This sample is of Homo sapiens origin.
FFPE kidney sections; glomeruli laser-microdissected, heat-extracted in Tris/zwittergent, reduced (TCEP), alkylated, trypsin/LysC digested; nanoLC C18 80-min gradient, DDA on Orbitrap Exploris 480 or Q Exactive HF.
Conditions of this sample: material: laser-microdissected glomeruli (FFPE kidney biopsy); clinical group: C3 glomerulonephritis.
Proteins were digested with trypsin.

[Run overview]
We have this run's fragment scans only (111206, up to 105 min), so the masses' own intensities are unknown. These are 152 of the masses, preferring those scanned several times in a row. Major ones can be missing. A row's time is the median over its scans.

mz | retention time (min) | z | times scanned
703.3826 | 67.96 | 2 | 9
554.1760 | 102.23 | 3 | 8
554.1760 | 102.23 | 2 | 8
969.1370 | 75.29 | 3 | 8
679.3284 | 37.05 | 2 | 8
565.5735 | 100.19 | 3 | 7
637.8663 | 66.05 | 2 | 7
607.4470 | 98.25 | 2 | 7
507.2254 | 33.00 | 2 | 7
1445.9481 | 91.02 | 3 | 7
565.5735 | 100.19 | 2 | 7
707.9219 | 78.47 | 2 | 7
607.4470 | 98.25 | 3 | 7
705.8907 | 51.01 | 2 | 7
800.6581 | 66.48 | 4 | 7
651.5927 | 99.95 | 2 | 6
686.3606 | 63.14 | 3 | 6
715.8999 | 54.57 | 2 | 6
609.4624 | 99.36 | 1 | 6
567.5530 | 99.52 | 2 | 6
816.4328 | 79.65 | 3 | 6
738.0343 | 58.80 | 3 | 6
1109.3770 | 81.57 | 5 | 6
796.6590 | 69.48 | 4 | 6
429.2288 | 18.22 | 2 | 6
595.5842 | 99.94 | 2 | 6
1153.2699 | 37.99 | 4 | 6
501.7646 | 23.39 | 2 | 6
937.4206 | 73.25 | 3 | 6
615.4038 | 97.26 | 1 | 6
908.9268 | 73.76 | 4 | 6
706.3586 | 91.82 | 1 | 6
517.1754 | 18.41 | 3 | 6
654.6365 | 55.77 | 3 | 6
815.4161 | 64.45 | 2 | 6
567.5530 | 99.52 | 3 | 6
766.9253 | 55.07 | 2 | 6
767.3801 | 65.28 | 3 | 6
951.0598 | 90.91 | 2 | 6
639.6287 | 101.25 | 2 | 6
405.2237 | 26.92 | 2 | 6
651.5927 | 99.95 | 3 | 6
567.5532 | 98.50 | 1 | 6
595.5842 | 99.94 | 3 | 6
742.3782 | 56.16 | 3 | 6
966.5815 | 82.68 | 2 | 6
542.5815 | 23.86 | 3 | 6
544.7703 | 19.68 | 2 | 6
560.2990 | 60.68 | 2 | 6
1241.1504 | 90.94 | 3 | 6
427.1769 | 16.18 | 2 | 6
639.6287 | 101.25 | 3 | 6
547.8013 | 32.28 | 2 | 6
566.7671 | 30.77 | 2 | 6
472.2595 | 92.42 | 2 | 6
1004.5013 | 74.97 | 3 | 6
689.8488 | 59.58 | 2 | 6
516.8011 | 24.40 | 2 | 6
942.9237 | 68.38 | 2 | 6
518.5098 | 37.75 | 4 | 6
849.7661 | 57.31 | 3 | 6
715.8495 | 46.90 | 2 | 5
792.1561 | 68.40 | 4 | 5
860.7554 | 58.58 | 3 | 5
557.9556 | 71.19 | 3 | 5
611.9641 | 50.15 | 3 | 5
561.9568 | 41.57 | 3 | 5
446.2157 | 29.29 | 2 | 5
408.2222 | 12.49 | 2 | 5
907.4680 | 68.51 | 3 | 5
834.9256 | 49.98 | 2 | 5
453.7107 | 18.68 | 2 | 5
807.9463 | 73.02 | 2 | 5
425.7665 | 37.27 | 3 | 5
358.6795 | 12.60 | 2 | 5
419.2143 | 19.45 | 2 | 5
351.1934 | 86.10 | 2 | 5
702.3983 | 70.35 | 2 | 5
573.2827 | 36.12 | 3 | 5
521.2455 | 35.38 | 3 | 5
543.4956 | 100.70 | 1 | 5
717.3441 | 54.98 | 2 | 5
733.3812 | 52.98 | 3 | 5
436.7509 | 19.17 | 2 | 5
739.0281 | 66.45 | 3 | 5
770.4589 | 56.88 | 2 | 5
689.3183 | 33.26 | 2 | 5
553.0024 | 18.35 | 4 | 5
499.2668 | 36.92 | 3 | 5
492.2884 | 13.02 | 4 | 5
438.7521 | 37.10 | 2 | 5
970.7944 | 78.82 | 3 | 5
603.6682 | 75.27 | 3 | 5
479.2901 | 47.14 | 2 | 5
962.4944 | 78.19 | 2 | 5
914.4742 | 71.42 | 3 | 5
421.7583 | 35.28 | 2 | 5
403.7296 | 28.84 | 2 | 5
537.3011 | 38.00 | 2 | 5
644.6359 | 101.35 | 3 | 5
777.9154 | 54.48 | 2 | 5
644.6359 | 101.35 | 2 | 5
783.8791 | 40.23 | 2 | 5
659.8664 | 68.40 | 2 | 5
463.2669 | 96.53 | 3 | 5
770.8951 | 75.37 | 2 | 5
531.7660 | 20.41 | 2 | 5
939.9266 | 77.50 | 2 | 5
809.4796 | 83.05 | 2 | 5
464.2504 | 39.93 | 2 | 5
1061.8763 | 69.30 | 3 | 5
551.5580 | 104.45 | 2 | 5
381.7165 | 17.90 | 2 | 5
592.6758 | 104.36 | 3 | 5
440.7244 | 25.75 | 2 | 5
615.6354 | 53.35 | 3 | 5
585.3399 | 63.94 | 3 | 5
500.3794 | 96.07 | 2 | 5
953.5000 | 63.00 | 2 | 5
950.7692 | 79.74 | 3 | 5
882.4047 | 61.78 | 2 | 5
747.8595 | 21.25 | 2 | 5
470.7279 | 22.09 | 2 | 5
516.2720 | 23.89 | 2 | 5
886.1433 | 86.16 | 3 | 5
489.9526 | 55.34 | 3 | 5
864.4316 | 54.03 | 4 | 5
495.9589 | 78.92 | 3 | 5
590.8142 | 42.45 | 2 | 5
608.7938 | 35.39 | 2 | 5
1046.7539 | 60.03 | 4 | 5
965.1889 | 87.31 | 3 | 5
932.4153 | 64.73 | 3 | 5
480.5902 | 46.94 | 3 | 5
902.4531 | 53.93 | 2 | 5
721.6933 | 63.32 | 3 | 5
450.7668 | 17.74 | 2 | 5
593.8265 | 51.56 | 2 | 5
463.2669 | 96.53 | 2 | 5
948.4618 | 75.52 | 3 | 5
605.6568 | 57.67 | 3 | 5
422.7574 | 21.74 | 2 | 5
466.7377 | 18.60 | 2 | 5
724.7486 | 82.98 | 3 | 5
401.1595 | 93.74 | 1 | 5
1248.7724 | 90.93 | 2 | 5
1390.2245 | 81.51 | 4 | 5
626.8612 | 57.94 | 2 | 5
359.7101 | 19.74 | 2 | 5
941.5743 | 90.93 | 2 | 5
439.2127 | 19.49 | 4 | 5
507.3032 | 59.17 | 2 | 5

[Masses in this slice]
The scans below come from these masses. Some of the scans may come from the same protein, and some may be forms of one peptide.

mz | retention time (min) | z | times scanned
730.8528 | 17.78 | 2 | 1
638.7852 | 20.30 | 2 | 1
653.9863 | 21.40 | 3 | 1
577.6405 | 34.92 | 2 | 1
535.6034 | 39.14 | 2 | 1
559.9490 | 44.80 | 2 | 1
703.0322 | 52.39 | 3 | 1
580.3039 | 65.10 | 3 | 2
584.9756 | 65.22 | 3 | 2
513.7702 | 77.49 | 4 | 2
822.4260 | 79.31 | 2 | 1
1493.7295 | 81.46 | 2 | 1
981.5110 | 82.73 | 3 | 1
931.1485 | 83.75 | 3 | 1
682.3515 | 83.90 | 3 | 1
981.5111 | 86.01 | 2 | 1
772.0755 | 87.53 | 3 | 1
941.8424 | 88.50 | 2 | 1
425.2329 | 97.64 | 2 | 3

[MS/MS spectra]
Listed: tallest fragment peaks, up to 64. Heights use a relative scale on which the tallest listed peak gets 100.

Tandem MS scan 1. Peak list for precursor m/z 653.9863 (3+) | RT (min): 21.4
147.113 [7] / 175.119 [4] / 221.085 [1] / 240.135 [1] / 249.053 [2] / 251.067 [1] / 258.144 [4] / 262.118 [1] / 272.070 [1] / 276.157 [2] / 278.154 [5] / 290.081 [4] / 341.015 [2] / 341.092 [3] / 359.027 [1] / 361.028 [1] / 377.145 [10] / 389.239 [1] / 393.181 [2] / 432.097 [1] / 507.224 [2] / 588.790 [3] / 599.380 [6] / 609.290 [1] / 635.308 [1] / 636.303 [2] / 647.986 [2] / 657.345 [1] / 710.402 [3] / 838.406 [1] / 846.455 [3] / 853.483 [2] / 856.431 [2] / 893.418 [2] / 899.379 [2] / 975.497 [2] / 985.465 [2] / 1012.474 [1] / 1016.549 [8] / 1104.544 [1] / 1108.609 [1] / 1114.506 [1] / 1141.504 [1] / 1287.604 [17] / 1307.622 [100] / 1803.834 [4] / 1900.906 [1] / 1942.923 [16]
Candidate: RQLEEAEEEATRANASR - 90%
From: Myosin-10 (MYH10, P35580)
Fragment ions: y1 175.119, parent-H2O+++ 647.986, y6-NH3 657.345, y15++ 838.406, y8 846.455, b7 856.431, b16++ 893.418, y9 975.497, b8 985.465, y10 1104.544, b9 1114.506, y12-NH3 1287.604, y16 1803.834

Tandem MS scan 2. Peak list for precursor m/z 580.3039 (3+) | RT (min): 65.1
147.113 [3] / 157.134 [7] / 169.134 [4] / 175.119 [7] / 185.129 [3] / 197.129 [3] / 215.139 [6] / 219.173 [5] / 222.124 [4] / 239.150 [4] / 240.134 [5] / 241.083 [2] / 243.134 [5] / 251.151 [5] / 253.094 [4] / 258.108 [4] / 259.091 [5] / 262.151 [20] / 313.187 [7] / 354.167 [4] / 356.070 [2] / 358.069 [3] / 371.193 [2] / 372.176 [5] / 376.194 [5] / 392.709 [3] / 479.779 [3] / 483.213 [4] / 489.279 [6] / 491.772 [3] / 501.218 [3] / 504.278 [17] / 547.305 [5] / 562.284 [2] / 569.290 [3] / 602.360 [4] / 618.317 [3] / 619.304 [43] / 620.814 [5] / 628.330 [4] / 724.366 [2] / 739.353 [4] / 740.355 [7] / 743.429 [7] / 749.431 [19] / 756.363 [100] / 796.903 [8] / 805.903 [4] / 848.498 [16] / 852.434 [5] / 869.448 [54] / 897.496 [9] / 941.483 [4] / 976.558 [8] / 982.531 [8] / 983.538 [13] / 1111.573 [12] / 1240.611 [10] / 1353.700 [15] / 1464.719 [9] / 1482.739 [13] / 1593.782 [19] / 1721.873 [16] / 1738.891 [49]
Candidate: KQELEEILHDLESR - 99%
From: Myosin-10 (MYH10, P35580)
Fragment ions: y1 175.119, internal EL-CO 215.139, b2-H2O 239.150, b2-NH3 240.134, internal EE-H2O 241.083, internal EL 243.134, internal LH 251.151, internal HD 253.094, internal QE 258.108, internal EE 259.091, y2 262.151, internal ELE-H2O 354.167, internal QEL 371.193, internal ELE 372.176, y8++ 491.772, internal ELEE 501.218, y4 504.278, b10++ 618.317, y5 619.304, y10++ 620.814, b5 628.330, y6 756.363, y13-H2O++ 796.903, y13++ 805.903, y7 869.448, y8 982.531, b8 983.538, y9 1111.573, y10 1240.611, y11 1353.700, y12-H2O 1464.719, y12 1482.739, y13-NH3 1593.782, parent 1738.891

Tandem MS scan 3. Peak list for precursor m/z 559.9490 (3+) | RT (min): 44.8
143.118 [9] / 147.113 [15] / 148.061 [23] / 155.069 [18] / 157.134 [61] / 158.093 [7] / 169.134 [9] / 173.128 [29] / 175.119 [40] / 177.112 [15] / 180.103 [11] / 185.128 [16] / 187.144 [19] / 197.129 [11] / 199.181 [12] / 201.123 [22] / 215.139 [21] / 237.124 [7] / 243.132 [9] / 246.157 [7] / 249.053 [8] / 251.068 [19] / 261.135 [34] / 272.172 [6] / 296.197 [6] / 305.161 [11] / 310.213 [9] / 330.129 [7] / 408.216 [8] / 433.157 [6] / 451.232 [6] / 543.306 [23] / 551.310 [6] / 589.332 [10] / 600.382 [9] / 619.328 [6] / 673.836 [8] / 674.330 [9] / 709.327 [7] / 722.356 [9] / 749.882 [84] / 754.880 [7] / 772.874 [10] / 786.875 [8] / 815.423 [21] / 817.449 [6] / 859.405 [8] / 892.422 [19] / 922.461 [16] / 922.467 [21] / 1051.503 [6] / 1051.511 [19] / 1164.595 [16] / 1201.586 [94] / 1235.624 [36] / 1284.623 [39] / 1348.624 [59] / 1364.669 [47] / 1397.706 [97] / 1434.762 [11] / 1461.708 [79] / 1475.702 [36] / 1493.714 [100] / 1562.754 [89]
Candidate: ALEEALEAK(+14.02)EEFER - 80%
From: Myosin-10 (MYH10, P35580), if the peptide is right
Fragment ions: a2 157.134, y1-NH3 158.093, y1 175.119, b2 185.128, internal EEA 330.129, y3 451.232, y11-H2O++ 673.836, y11-NH3++ 674.330, y7 922.461, y8 1051.503, y9 1164.595, y10 1235.624, y11 1364.669, y12-H2O 1475.702, y12 1493.714

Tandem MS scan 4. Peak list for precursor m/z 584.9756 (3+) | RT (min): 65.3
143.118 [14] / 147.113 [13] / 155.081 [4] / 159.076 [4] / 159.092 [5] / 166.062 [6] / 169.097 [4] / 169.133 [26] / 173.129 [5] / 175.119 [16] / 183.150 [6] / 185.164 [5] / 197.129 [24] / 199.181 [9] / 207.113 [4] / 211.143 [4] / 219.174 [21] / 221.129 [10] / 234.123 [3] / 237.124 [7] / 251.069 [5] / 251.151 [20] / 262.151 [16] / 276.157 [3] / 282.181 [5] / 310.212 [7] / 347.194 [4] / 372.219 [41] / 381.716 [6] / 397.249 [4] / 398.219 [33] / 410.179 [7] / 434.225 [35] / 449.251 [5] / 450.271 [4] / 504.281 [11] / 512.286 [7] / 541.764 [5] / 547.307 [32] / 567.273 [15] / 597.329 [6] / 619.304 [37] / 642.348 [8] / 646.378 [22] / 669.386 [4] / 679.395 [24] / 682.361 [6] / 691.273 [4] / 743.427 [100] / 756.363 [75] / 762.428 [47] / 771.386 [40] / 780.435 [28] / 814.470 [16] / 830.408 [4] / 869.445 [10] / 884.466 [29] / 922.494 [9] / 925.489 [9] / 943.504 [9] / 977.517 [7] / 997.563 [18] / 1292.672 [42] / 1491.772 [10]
Compared with scan 2, this peptide measures about 14.02 Da heavier. Shared peaks include that scan's y1, y2, y4, y5, y6 and y7. Shifted by that mass: scan 2's b5 to 642.348, b8 to 997.563.
Candidate: K(+14.02)QELEEILHDLESR - 90%
From: Myosin-10 (MYH10, P35580)
Fragment ions: y1 175.119, y2 262.151, a3 372.219, b7-NH3++ 434.225, y4 504.281, y5 619.304, b5 642.348, y6 756.363, b6 771.386, y7 869.445, b7 884.466, b8 997.563, b12 1491.772

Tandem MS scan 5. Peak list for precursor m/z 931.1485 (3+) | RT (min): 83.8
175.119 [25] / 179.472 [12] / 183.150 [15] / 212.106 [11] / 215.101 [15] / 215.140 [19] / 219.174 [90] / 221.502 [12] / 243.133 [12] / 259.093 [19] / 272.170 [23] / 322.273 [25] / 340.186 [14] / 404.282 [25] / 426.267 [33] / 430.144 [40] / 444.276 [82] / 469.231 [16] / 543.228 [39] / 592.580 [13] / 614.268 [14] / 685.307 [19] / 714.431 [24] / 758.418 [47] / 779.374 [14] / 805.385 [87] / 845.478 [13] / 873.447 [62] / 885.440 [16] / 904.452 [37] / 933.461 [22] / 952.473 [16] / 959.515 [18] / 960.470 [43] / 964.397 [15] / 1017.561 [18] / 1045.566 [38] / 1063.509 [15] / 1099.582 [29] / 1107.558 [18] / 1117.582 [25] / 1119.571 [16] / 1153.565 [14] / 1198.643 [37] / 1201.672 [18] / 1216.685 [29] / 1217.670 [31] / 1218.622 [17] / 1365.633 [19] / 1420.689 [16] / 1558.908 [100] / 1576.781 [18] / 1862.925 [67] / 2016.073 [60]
Candidate: no confident match

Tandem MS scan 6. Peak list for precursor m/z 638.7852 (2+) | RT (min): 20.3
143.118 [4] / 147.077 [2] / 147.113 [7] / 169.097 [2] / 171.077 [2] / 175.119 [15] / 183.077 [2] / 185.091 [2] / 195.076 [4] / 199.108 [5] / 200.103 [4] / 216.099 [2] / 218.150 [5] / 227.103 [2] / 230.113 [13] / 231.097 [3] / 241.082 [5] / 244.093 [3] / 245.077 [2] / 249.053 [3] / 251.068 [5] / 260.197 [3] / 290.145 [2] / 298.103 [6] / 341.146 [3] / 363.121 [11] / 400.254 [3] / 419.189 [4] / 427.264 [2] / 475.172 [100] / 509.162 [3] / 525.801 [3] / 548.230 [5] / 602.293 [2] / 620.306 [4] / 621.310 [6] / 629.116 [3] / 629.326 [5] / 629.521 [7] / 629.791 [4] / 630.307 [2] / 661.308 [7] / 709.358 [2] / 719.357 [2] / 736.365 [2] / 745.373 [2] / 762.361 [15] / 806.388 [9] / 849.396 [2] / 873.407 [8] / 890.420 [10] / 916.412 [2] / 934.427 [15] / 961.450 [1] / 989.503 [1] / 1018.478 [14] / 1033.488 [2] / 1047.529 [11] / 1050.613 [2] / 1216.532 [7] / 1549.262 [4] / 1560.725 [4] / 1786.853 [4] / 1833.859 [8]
Candidate: EEGAQTLEEDR - 99%
From: E3 ubiquitin-protein ligase TRIM56 (TRIM56, Q9BRZ2)
Fragment ions: y1 175.119, a2 231.097, b2-H2O 241.082, y2 290.145, b3-H2O 298.103, y3 419.189, y4 548.230, y5 661.308, y6 762.361, y7 890.420, y8 961.450, y9 1018.478

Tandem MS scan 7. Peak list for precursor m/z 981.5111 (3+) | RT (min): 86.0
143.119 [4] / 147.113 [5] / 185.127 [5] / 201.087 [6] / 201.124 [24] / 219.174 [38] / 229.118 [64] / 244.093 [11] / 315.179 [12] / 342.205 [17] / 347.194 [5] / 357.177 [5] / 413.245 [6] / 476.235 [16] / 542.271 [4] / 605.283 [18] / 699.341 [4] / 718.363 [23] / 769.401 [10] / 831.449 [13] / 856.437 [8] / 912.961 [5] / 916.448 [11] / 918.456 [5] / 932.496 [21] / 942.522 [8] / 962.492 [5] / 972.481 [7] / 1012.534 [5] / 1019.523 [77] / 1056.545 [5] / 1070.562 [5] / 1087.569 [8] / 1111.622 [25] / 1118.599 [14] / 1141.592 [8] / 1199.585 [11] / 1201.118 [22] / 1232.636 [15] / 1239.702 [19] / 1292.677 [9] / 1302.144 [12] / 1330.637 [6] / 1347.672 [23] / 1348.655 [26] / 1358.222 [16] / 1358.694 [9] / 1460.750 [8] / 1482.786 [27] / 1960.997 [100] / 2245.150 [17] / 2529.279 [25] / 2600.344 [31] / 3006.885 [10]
Candidate: VELAEK(+42.01)ASKLQNELDNVSTLLEEAEK - 55%; VELAEKASK(+42.01)LQNELDNVSTLLEEAEK - 35%
The site of the modification is ambiguous.
From: Myosin-10 (MYH10, P35580)
Fragment ions (first sequence): Imm-K(ac) 143.119, y1 147.113, internal LA 185.127, internal AE 201.087, a2 201.124, b2 229.118, internal NE 244.093, b3 342.205, y3 347.194, internal NEL 357.177, b4 413.245, y4 476.235, y5 605.283, y6 718.363, y7 831.449, b16++ 912.961, y16++ 916.448, y8 932.496, b17++ 962.492, y9 1019.523, b19++ 1056.545, b10 1111.622, y10 1118.599, y21++ 1201.118, y11 1232.636, b11 1239.702, y23-NH3++ 1292.677, y12-NH3 1330.637, y12 1347.672, y13 1460.750, b13 1482.786

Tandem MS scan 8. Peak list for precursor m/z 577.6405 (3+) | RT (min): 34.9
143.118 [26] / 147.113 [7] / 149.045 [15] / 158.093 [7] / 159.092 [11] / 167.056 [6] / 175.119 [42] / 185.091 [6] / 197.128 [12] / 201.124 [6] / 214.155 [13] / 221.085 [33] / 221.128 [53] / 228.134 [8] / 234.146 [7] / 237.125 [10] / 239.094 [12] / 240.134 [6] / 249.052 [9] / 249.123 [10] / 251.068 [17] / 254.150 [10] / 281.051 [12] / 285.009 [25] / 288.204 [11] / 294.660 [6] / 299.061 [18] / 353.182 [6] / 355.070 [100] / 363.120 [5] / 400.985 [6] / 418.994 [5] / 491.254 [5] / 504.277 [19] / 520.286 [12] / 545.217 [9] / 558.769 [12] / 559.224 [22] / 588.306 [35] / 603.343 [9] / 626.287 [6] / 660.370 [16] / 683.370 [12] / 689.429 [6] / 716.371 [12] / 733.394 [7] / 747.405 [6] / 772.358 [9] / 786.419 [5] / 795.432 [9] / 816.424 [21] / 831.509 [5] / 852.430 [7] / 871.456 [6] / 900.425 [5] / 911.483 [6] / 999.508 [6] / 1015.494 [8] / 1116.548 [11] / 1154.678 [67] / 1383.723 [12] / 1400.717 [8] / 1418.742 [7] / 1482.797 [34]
Candidate: TFVEK(+14.02)LVQEQGSHSK - 50%; TFVE(+14.02)KLVQEQGSHSK - 40%
The site of the modification is ambiguous.
From: Myosin-10 (MYH10, P35580)
Fragment ions (first sequence): y1 147.113, a2 221.128, y2 234.146, b2 249.123, y6-NH3 626.287, y12-H2O++ 683.370, y13-NH3++ 733.394, y7 772.358, b7 831.509, y8 900.425, y12 1383.723, y13 1482.797

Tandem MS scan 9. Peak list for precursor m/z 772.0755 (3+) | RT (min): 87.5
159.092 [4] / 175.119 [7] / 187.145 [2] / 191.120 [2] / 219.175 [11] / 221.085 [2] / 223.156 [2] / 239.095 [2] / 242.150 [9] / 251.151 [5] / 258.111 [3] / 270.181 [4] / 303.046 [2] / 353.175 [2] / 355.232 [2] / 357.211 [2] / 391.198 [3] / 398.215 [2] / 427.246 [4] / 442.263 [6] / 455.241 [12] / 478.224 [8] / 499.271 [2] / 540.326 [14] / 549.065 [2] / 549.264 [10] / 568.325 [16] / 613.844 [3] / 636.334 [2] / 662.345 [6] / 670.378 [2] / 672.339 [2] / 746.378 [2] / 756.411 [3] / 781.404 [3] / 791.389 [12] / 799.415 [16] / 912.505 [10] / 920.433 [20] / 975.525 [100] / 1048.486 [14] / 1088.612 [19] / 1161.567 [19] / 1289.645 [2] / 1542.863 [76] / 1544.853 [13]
Candidate: LK(+27.99)SLEAEILQLQEELASSER - 65%; (+27.99)-LKSLEAEILQLQEELASSER - 25%
The site of the modification is ambiguous.
From: Myosin-10 (MYH10, P35580)
Fragment ions (first sequence): y1 175.119, b2 270.181, internal ILQ 355.232, b3 357.211, y3 391.198, y4 478.224, y5 549.264, b10-H2O++ 568.325, y6 662.345, b6 670.378, b7-H2O 781.404, y7 791.389, b7 799.415, b8 912.505, y8 920.433, y9 1048.486, y10 1161.567, y11 1289.645

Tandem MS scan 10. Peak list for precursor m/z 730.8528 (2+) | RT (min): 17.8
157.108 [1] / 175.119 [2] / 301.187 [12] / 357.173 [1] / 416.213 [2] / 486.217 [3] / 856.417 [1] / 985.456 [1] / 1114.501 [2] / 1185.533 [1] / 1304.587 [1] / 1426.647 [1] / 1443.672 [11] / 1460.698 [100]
Against scan 1, the neutral mass is about 499.25 Da lighter. Recurring here: scan 1's b7, b8, b9 and y1. Shifted by that mass: that scan's y16 to 1304.587 (y11 here).
Candidate: RQLEEAEEEATR - 90%
From: Myosin-10 (MYH10, P35580)
Fragment ions: y1-H2O 157.108, y1 175.119, b7 856.417, b8 985.456, b9 1114.501, b10 1185.533, y11 1304.587, parent 1460.698

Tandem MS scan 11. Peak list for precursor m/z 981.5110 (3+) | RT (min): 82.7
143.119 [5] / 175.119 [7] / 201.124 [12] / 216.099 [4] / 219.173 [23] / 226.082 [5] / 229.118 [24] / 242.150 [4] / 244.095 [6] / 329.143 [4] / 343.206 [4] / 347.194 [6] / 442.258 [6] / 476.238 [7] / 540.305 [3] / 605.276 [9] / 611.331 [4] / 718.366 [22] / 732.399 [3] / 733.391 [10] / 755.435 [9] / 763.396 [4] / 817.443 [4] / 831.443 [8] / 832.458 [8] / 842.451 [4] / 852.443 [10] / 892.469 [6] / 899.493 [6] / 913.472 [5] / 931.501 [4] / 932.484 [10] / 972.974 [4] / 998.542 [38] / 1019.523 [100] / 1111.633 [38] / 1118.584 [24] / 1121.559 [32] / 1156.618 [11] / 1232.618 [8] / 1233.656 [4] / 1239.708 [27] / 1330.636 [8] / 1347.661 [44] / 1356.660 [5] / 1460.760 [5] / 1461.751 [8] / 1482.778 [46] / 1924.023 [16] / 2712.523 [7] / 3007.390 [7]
Candidate: VELAEKASK(+42.01)LQNELDNVSTLLEEAEK - 80%; VELAEK(+42.01)ASKLQNELDNVSTLLEEAEK - 10%
The site of the modification is ambiguous.
From: Myosin-10 (MYH10, P35580)
Fragment ions (first sequence): Imm-K(ac) 143.119, a2 201.124, b2 229.118, internal LQ 242.150, internal DNV 329.143, y3 347.194, y4 476.238, y5 605.276, y6 718.366, b13-NH3++ 733.391, y7 831.443, y8 932.484, y17++ 972.974, b9 998.542, y9 1019.523, b10 1111.633, y10 1118.584, y11 1232.618, b11 1239.708, y12-NH3 1330.636, y12 1347.661, y13 1460.760, y13 M+1 1461.751, b13 1482.778, b17 1924.023

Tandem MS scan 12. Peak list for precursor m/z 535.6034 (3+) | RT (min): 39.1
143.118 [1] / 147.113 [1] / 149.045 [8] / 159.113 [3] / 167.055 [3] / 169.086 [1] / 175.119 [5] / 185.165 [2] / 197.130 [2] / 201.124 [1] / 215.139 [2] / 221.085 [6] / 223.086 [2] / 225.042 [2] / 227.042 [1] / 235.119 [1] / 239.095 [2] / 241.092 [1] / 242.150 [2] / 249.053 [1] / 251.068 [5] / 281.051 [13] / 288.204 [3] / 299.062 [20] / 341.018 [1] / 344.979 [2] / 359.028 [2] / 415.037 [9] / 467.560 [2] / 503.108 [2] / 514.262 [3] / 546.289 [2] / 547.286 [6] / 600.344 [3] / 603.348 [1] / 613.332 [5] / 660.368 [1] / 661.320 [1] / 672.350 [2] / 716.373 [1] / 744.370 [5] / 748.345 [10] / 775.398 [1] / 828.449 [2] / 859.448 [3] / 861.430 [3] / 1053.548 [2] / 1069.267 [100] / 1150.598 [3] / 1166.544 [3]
Candidate: NK(+14.02)QEVMISDLEER - 35%
From: Myosin-10 (MYH10, P35580), if the peptide is right
Fragment ions: y1 175.119, b4 514.262, y4 546.289, b5 613.332, y5 661.320, a6 716.373, b6 744.370, y6 748.345, y7 861.430

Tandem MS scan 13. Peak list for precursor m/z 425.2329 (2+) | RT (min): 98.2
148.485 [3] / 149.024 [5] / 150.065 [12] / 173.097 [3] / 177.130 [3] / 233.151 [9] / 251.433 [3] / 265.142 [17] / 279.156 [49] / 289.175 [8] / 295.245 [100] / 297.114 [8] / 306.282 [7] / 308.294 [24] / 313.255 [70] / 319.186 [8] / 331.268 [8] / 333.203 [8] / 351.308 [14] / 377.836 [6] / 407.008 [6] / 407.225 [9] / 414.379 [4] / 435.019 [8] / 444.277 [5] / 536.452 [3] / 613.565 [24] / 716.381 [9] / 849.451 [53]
Candidate: no confident match

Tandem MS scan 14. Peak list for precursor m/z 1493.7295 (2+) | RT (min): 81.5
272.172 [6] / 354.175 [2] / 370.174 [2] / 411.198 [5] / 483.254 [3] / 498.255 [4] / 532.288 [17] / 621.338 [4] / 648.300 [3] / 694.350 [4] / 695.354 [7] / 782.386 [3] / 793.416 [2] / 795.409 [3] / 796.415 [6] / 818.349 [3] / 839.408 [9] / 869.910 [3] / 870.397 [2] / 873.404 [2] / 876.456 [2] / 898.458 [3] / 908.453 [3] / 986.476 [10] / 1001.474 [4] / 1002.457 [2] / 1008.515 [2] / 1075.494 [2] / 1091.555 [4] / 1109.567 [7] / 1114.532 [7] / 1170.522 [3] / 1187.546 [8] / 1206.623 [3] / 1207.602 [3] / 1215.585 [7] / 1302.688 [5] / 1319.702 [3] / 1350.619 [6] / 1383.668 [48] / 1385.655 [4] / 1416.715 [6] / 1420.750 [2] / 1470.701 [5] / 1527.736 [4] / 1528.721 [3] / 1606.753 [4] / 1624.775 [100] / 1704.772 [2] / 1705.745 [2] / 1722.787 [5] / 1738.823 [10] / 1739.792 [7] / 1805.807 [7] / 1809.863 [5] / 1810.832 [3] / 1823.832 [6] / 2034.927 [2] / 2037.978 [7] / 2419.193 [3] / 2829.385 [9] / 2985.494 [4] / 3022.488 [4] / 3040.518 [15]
Candidate: NTDIHLSISDEADSTIPKENSPNSFPR with an M+2 precursor - 50%; HDGSHEGTVYFKC(+57.02)RHPTGGSFIRPNK with an M+2 precursor - 10%
Different peptides fit this precursor.
From: RAB11-binding protein RELCH (RELCH, Q9P260), if the peptide is right
Fragment ions (first sequence): y2 272.172, b6 694.350, b6 M+1 695.354, b8-H2O 876.456, y18++ 1002.457, b17 1809.863

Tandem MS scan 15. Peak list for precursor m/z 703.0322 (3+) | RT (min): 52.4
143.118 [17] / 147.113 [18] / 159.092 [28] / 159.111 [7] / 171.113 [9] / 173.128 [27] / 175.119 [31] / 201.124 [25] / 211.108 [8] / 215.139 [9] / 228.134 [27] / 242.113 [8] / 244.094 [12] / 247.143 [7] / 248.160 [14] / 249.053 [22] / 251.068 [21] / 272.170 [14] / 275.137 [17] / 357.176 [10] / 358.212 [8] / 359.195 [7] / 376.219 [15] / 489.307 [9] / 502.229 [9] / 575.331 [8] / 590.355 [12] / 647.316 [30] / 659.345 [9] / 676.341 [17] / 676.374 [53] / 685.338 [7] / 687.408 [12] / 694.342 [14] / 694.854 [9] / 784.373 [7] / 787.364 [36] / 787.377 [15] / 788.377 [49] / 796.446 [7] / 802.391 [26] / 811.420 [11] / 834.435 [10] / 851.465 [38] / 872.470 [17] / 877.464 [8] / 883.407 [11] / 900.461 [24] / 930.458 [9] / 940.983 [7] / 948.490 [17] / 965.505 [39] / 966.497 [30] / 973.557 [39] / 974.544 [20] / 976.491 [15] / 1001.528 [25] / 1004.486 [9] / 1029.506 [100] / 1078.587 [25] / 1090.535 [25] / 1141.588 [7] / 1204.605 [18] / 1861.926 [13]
Candidate: IQEKC(+57.02)QLEINFNTLQTK - 99%
From: Alpha-actinin-3 (ACTN3, Q08043)
Fragment ions: y1 147.113, y2 248.160, internal EIN 357.176, y3-H2O 358.212, y3-NH3 359.195, y3 376.219, y4 489.307, y5 590.355, b6 787.377, y7-NH3 834.435, y7 851.465, a7 872.470, b7 900.461, y8-NH3 948.490, y8 965.505, b8 1029.506, y9 1078.587

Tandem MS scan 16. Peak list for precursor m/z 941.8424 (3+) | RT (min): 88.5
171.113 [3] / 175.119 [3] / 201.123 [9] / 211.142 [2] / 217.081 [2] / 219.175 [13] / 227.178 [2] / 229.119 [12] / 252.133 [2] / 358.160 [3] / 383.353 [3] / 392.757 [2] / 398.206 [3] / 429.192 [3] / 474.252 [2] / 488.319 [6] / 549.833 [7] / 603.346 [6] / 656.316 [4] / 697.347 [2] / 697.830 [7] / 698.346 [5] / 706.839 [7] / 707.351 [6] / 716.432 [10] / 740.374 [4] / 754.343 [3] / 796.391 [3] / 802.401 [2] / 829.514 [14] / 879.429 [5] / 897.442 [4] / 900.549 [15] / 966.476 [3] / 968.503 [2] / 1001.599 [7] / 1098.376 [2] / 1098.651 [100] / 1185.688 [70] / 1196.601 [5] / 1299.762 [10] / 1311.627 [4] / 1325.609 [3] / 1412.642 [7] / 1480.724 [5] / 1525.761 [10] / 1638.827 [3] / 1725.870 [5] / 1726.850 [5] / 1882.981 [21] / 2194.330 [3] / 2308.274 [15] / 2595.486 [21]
Candidate: VEEASPGRPSSVDTLLSPTALIDSILR - 99%
From: Heat shock factor protein 1 (HSF1, Q00613)
Fragment ions: y1 175.119, a2 201.123, internal DT 217.081, b2 229.119, b3 358.160, b4 429.192, y4 488.319, y10++ 549.833, y5 603.346, b13++ 656.316, b14-H2O++ 697.830, b14++ 706.839, y6 716.432, y7 829.514, y8 900.549, y9 1001.599, y10 1098.651, y11 1185.688, b12 1196.601, b13 1311.627, b14 1412.642, b15 1525.761, b16 1638.827, b17 1725.870, y22 2308.274

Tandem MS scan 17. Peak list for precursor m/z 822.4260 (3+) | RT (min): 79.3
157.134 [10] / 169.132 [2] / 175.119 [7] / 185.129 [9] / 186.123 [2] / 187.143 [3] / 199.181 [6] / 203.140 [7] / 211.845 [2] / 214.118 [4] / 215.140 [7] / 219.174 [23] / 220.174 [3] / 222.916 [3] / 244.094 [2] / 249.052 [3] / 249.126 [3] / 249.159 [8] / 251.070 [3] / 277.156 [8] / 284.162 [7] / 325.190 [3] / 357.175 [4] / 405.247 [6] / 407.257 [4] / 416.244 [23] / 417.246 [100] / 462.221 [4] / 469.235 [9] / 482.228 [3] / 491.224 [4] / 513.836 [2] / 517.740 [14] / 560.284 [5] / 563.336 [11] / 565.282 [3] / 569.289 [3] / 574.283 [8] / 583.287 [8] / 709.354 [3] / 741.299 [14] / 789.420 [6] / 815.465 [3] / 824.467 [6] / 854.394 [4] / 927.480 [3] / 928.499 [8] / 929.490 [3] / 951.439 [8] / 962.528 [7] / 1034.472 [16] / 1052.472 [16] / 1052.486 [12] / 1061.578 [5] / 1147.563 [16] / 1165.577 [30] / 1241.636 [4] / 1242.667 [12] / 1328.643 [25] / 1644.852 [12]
Candidate: no reliable match

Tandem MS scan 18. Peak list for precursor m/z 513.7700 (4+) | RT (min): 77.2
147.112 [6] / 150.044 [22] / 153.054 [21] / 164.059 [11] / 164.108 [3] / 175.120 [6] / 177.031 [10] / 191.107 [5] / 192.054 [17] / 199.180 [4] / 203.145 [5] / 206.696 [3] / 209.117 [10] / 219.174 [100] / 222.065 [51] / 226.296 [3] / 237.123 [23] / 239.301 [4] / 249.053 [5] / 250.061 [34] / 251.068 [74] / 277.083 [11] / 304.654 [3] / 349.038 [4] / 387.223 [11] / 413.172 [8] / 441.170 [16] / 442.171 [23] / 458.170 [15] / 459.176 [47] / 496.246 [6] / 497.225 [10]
Candidate: no confident match

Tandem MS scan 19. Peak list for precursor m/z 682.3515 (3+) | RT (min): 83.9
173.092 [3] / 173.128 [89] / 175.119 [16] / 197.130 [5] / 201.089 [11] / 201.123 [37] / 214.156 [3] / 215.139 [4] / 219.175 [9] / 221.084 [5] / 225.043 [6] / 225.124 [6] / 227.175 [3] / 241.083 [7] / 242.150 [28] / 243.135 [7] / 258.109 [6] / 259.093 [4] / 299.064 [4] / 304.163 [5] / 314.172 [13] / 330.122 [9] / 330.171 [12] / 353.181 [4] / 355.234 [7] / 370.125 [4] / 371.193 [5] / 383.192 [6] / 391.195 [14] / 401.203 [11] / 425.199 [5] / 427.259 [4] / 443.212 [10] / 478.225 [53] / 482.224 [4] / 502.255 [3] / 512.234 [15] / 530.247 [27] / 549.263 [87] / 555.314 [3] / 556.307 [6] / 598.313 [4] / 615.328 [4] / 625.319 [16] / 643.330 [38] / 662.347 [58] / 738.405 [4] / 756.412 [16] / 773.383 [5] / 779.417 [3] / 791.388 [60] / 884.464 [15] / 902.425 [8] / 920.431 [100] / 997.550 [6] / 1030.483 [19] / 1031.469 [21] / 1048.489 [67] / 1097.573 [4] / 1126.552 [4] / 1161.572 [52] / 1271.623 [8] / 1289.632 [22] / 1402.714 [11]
Candidate: SLEAEILQLQEELASSER - 99%
From: Myosin-10 (MYH10, P35580)
Fragment ions: internal EA-CO 173.092, a2 173.128, y1 175.119, internal EA 201.089, b2 201.123, internal LQ-CO 214.156, internal LE-CO 215.139, internal LE-H2O 225.124, internal IL 227.175, internal EE-H2O 241.083, internal LQ 242.150, internal LE 243.135, internal QE 258.109, internal EE 259.093, y2 304.163, internal LEA 314.172, internal LQE-H2O 353.181, internal ILQ 355.234, internal LQE 371.193, b4-H2O 383.192, y3 391.195, b4 401.203, internal LEAE 443.212, y4 478.225, b5-H2O 512.234, b5 530.247, y5 549.263, b6-H2O 625.319, b6 643.330, y6 662.347, b7-H2O 738.405, b7 756.412, y7-H2O 773.383, y7 791.388, b8 884.464, y8-H2O 902.425, y8 920.431, b9 997.550, y9-H2O 1030.483, y9-NH3 1031.469, y9 1048.489, y10 1161.572, y11-H2O 1271.623, y11 1289.632, y12 1402.714

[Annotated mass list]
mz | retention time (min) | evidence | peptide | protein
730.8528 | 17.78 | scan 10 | RQLEEAEEEATR | MYH10
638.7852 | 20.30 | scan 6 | EEGAQTLEEDR | TRIM56
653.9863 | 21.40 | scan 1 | RQLEEAEEEATRANASR | MYH10
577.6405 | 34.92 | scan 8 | TFVEK(+14.02)LVQEQGSHSK (site uncertain) | MYH10
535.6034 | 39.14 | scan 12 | NK(+14.02)QEVMISDLEER (only a guess) | MYH10, if the peptide is right
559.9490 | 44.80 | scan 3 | ALEEALEAK(+14.02)EEFER (uncertain) | MYH10, if the peptide is right
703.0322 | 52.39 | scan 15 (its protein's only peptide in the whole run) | IQEKC(+57.02)QLEINFNTLQTK | ACTN3 (rests on one peptide)
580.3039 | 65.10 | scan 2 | KQELEEILHDLESR | MYH10
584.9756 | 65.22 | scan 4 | K(+14.02)QELEEILHDLESR | MYH10
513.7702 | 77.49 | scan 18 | unassigned | -
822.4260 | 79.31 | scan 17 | unassigned | -
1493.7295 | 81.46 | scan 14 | NTDIHLSISDEADSTIPKENSPNSFPR with an M+2 precursor (only a guess) | RELCH, if the peptide is right
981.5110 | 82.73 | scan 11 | VELAEKASK(+42.01)LQNELDNVSTLLEEAEK (site uncertain) | MYH10
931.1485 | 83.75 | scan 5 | unassigned | -
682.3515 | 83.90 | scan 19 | SLEAEILQLQEELASSER | MYH10
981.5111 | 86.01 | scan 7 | VELAEK(+42.01)ASKLQNELDNVSTLLEEAEK (site uncertain) | MYH10
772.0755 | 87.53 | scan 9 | LK(+27.99)SLEAEILQLQEELASSER (site uncertain) | MYH10
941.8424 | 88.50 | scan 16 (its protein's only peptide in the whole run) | VEEASPGRPSSVDTLLSPTALIDSILR | HSF1 (rests on one peptide)
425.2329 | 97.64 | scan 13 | unassigned | -

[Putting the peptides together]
- Scans 1, 2, 4, 7, 8, 9, 10, 11 and 19: 7 peptides of Myosin-10 (MYH10, P35580). These scans cover residues 548-562, 917-930, 1276-1301, 1682-1701 and 1884-1900 of its 1976 residues. Scans 3 and 12 may belong here too.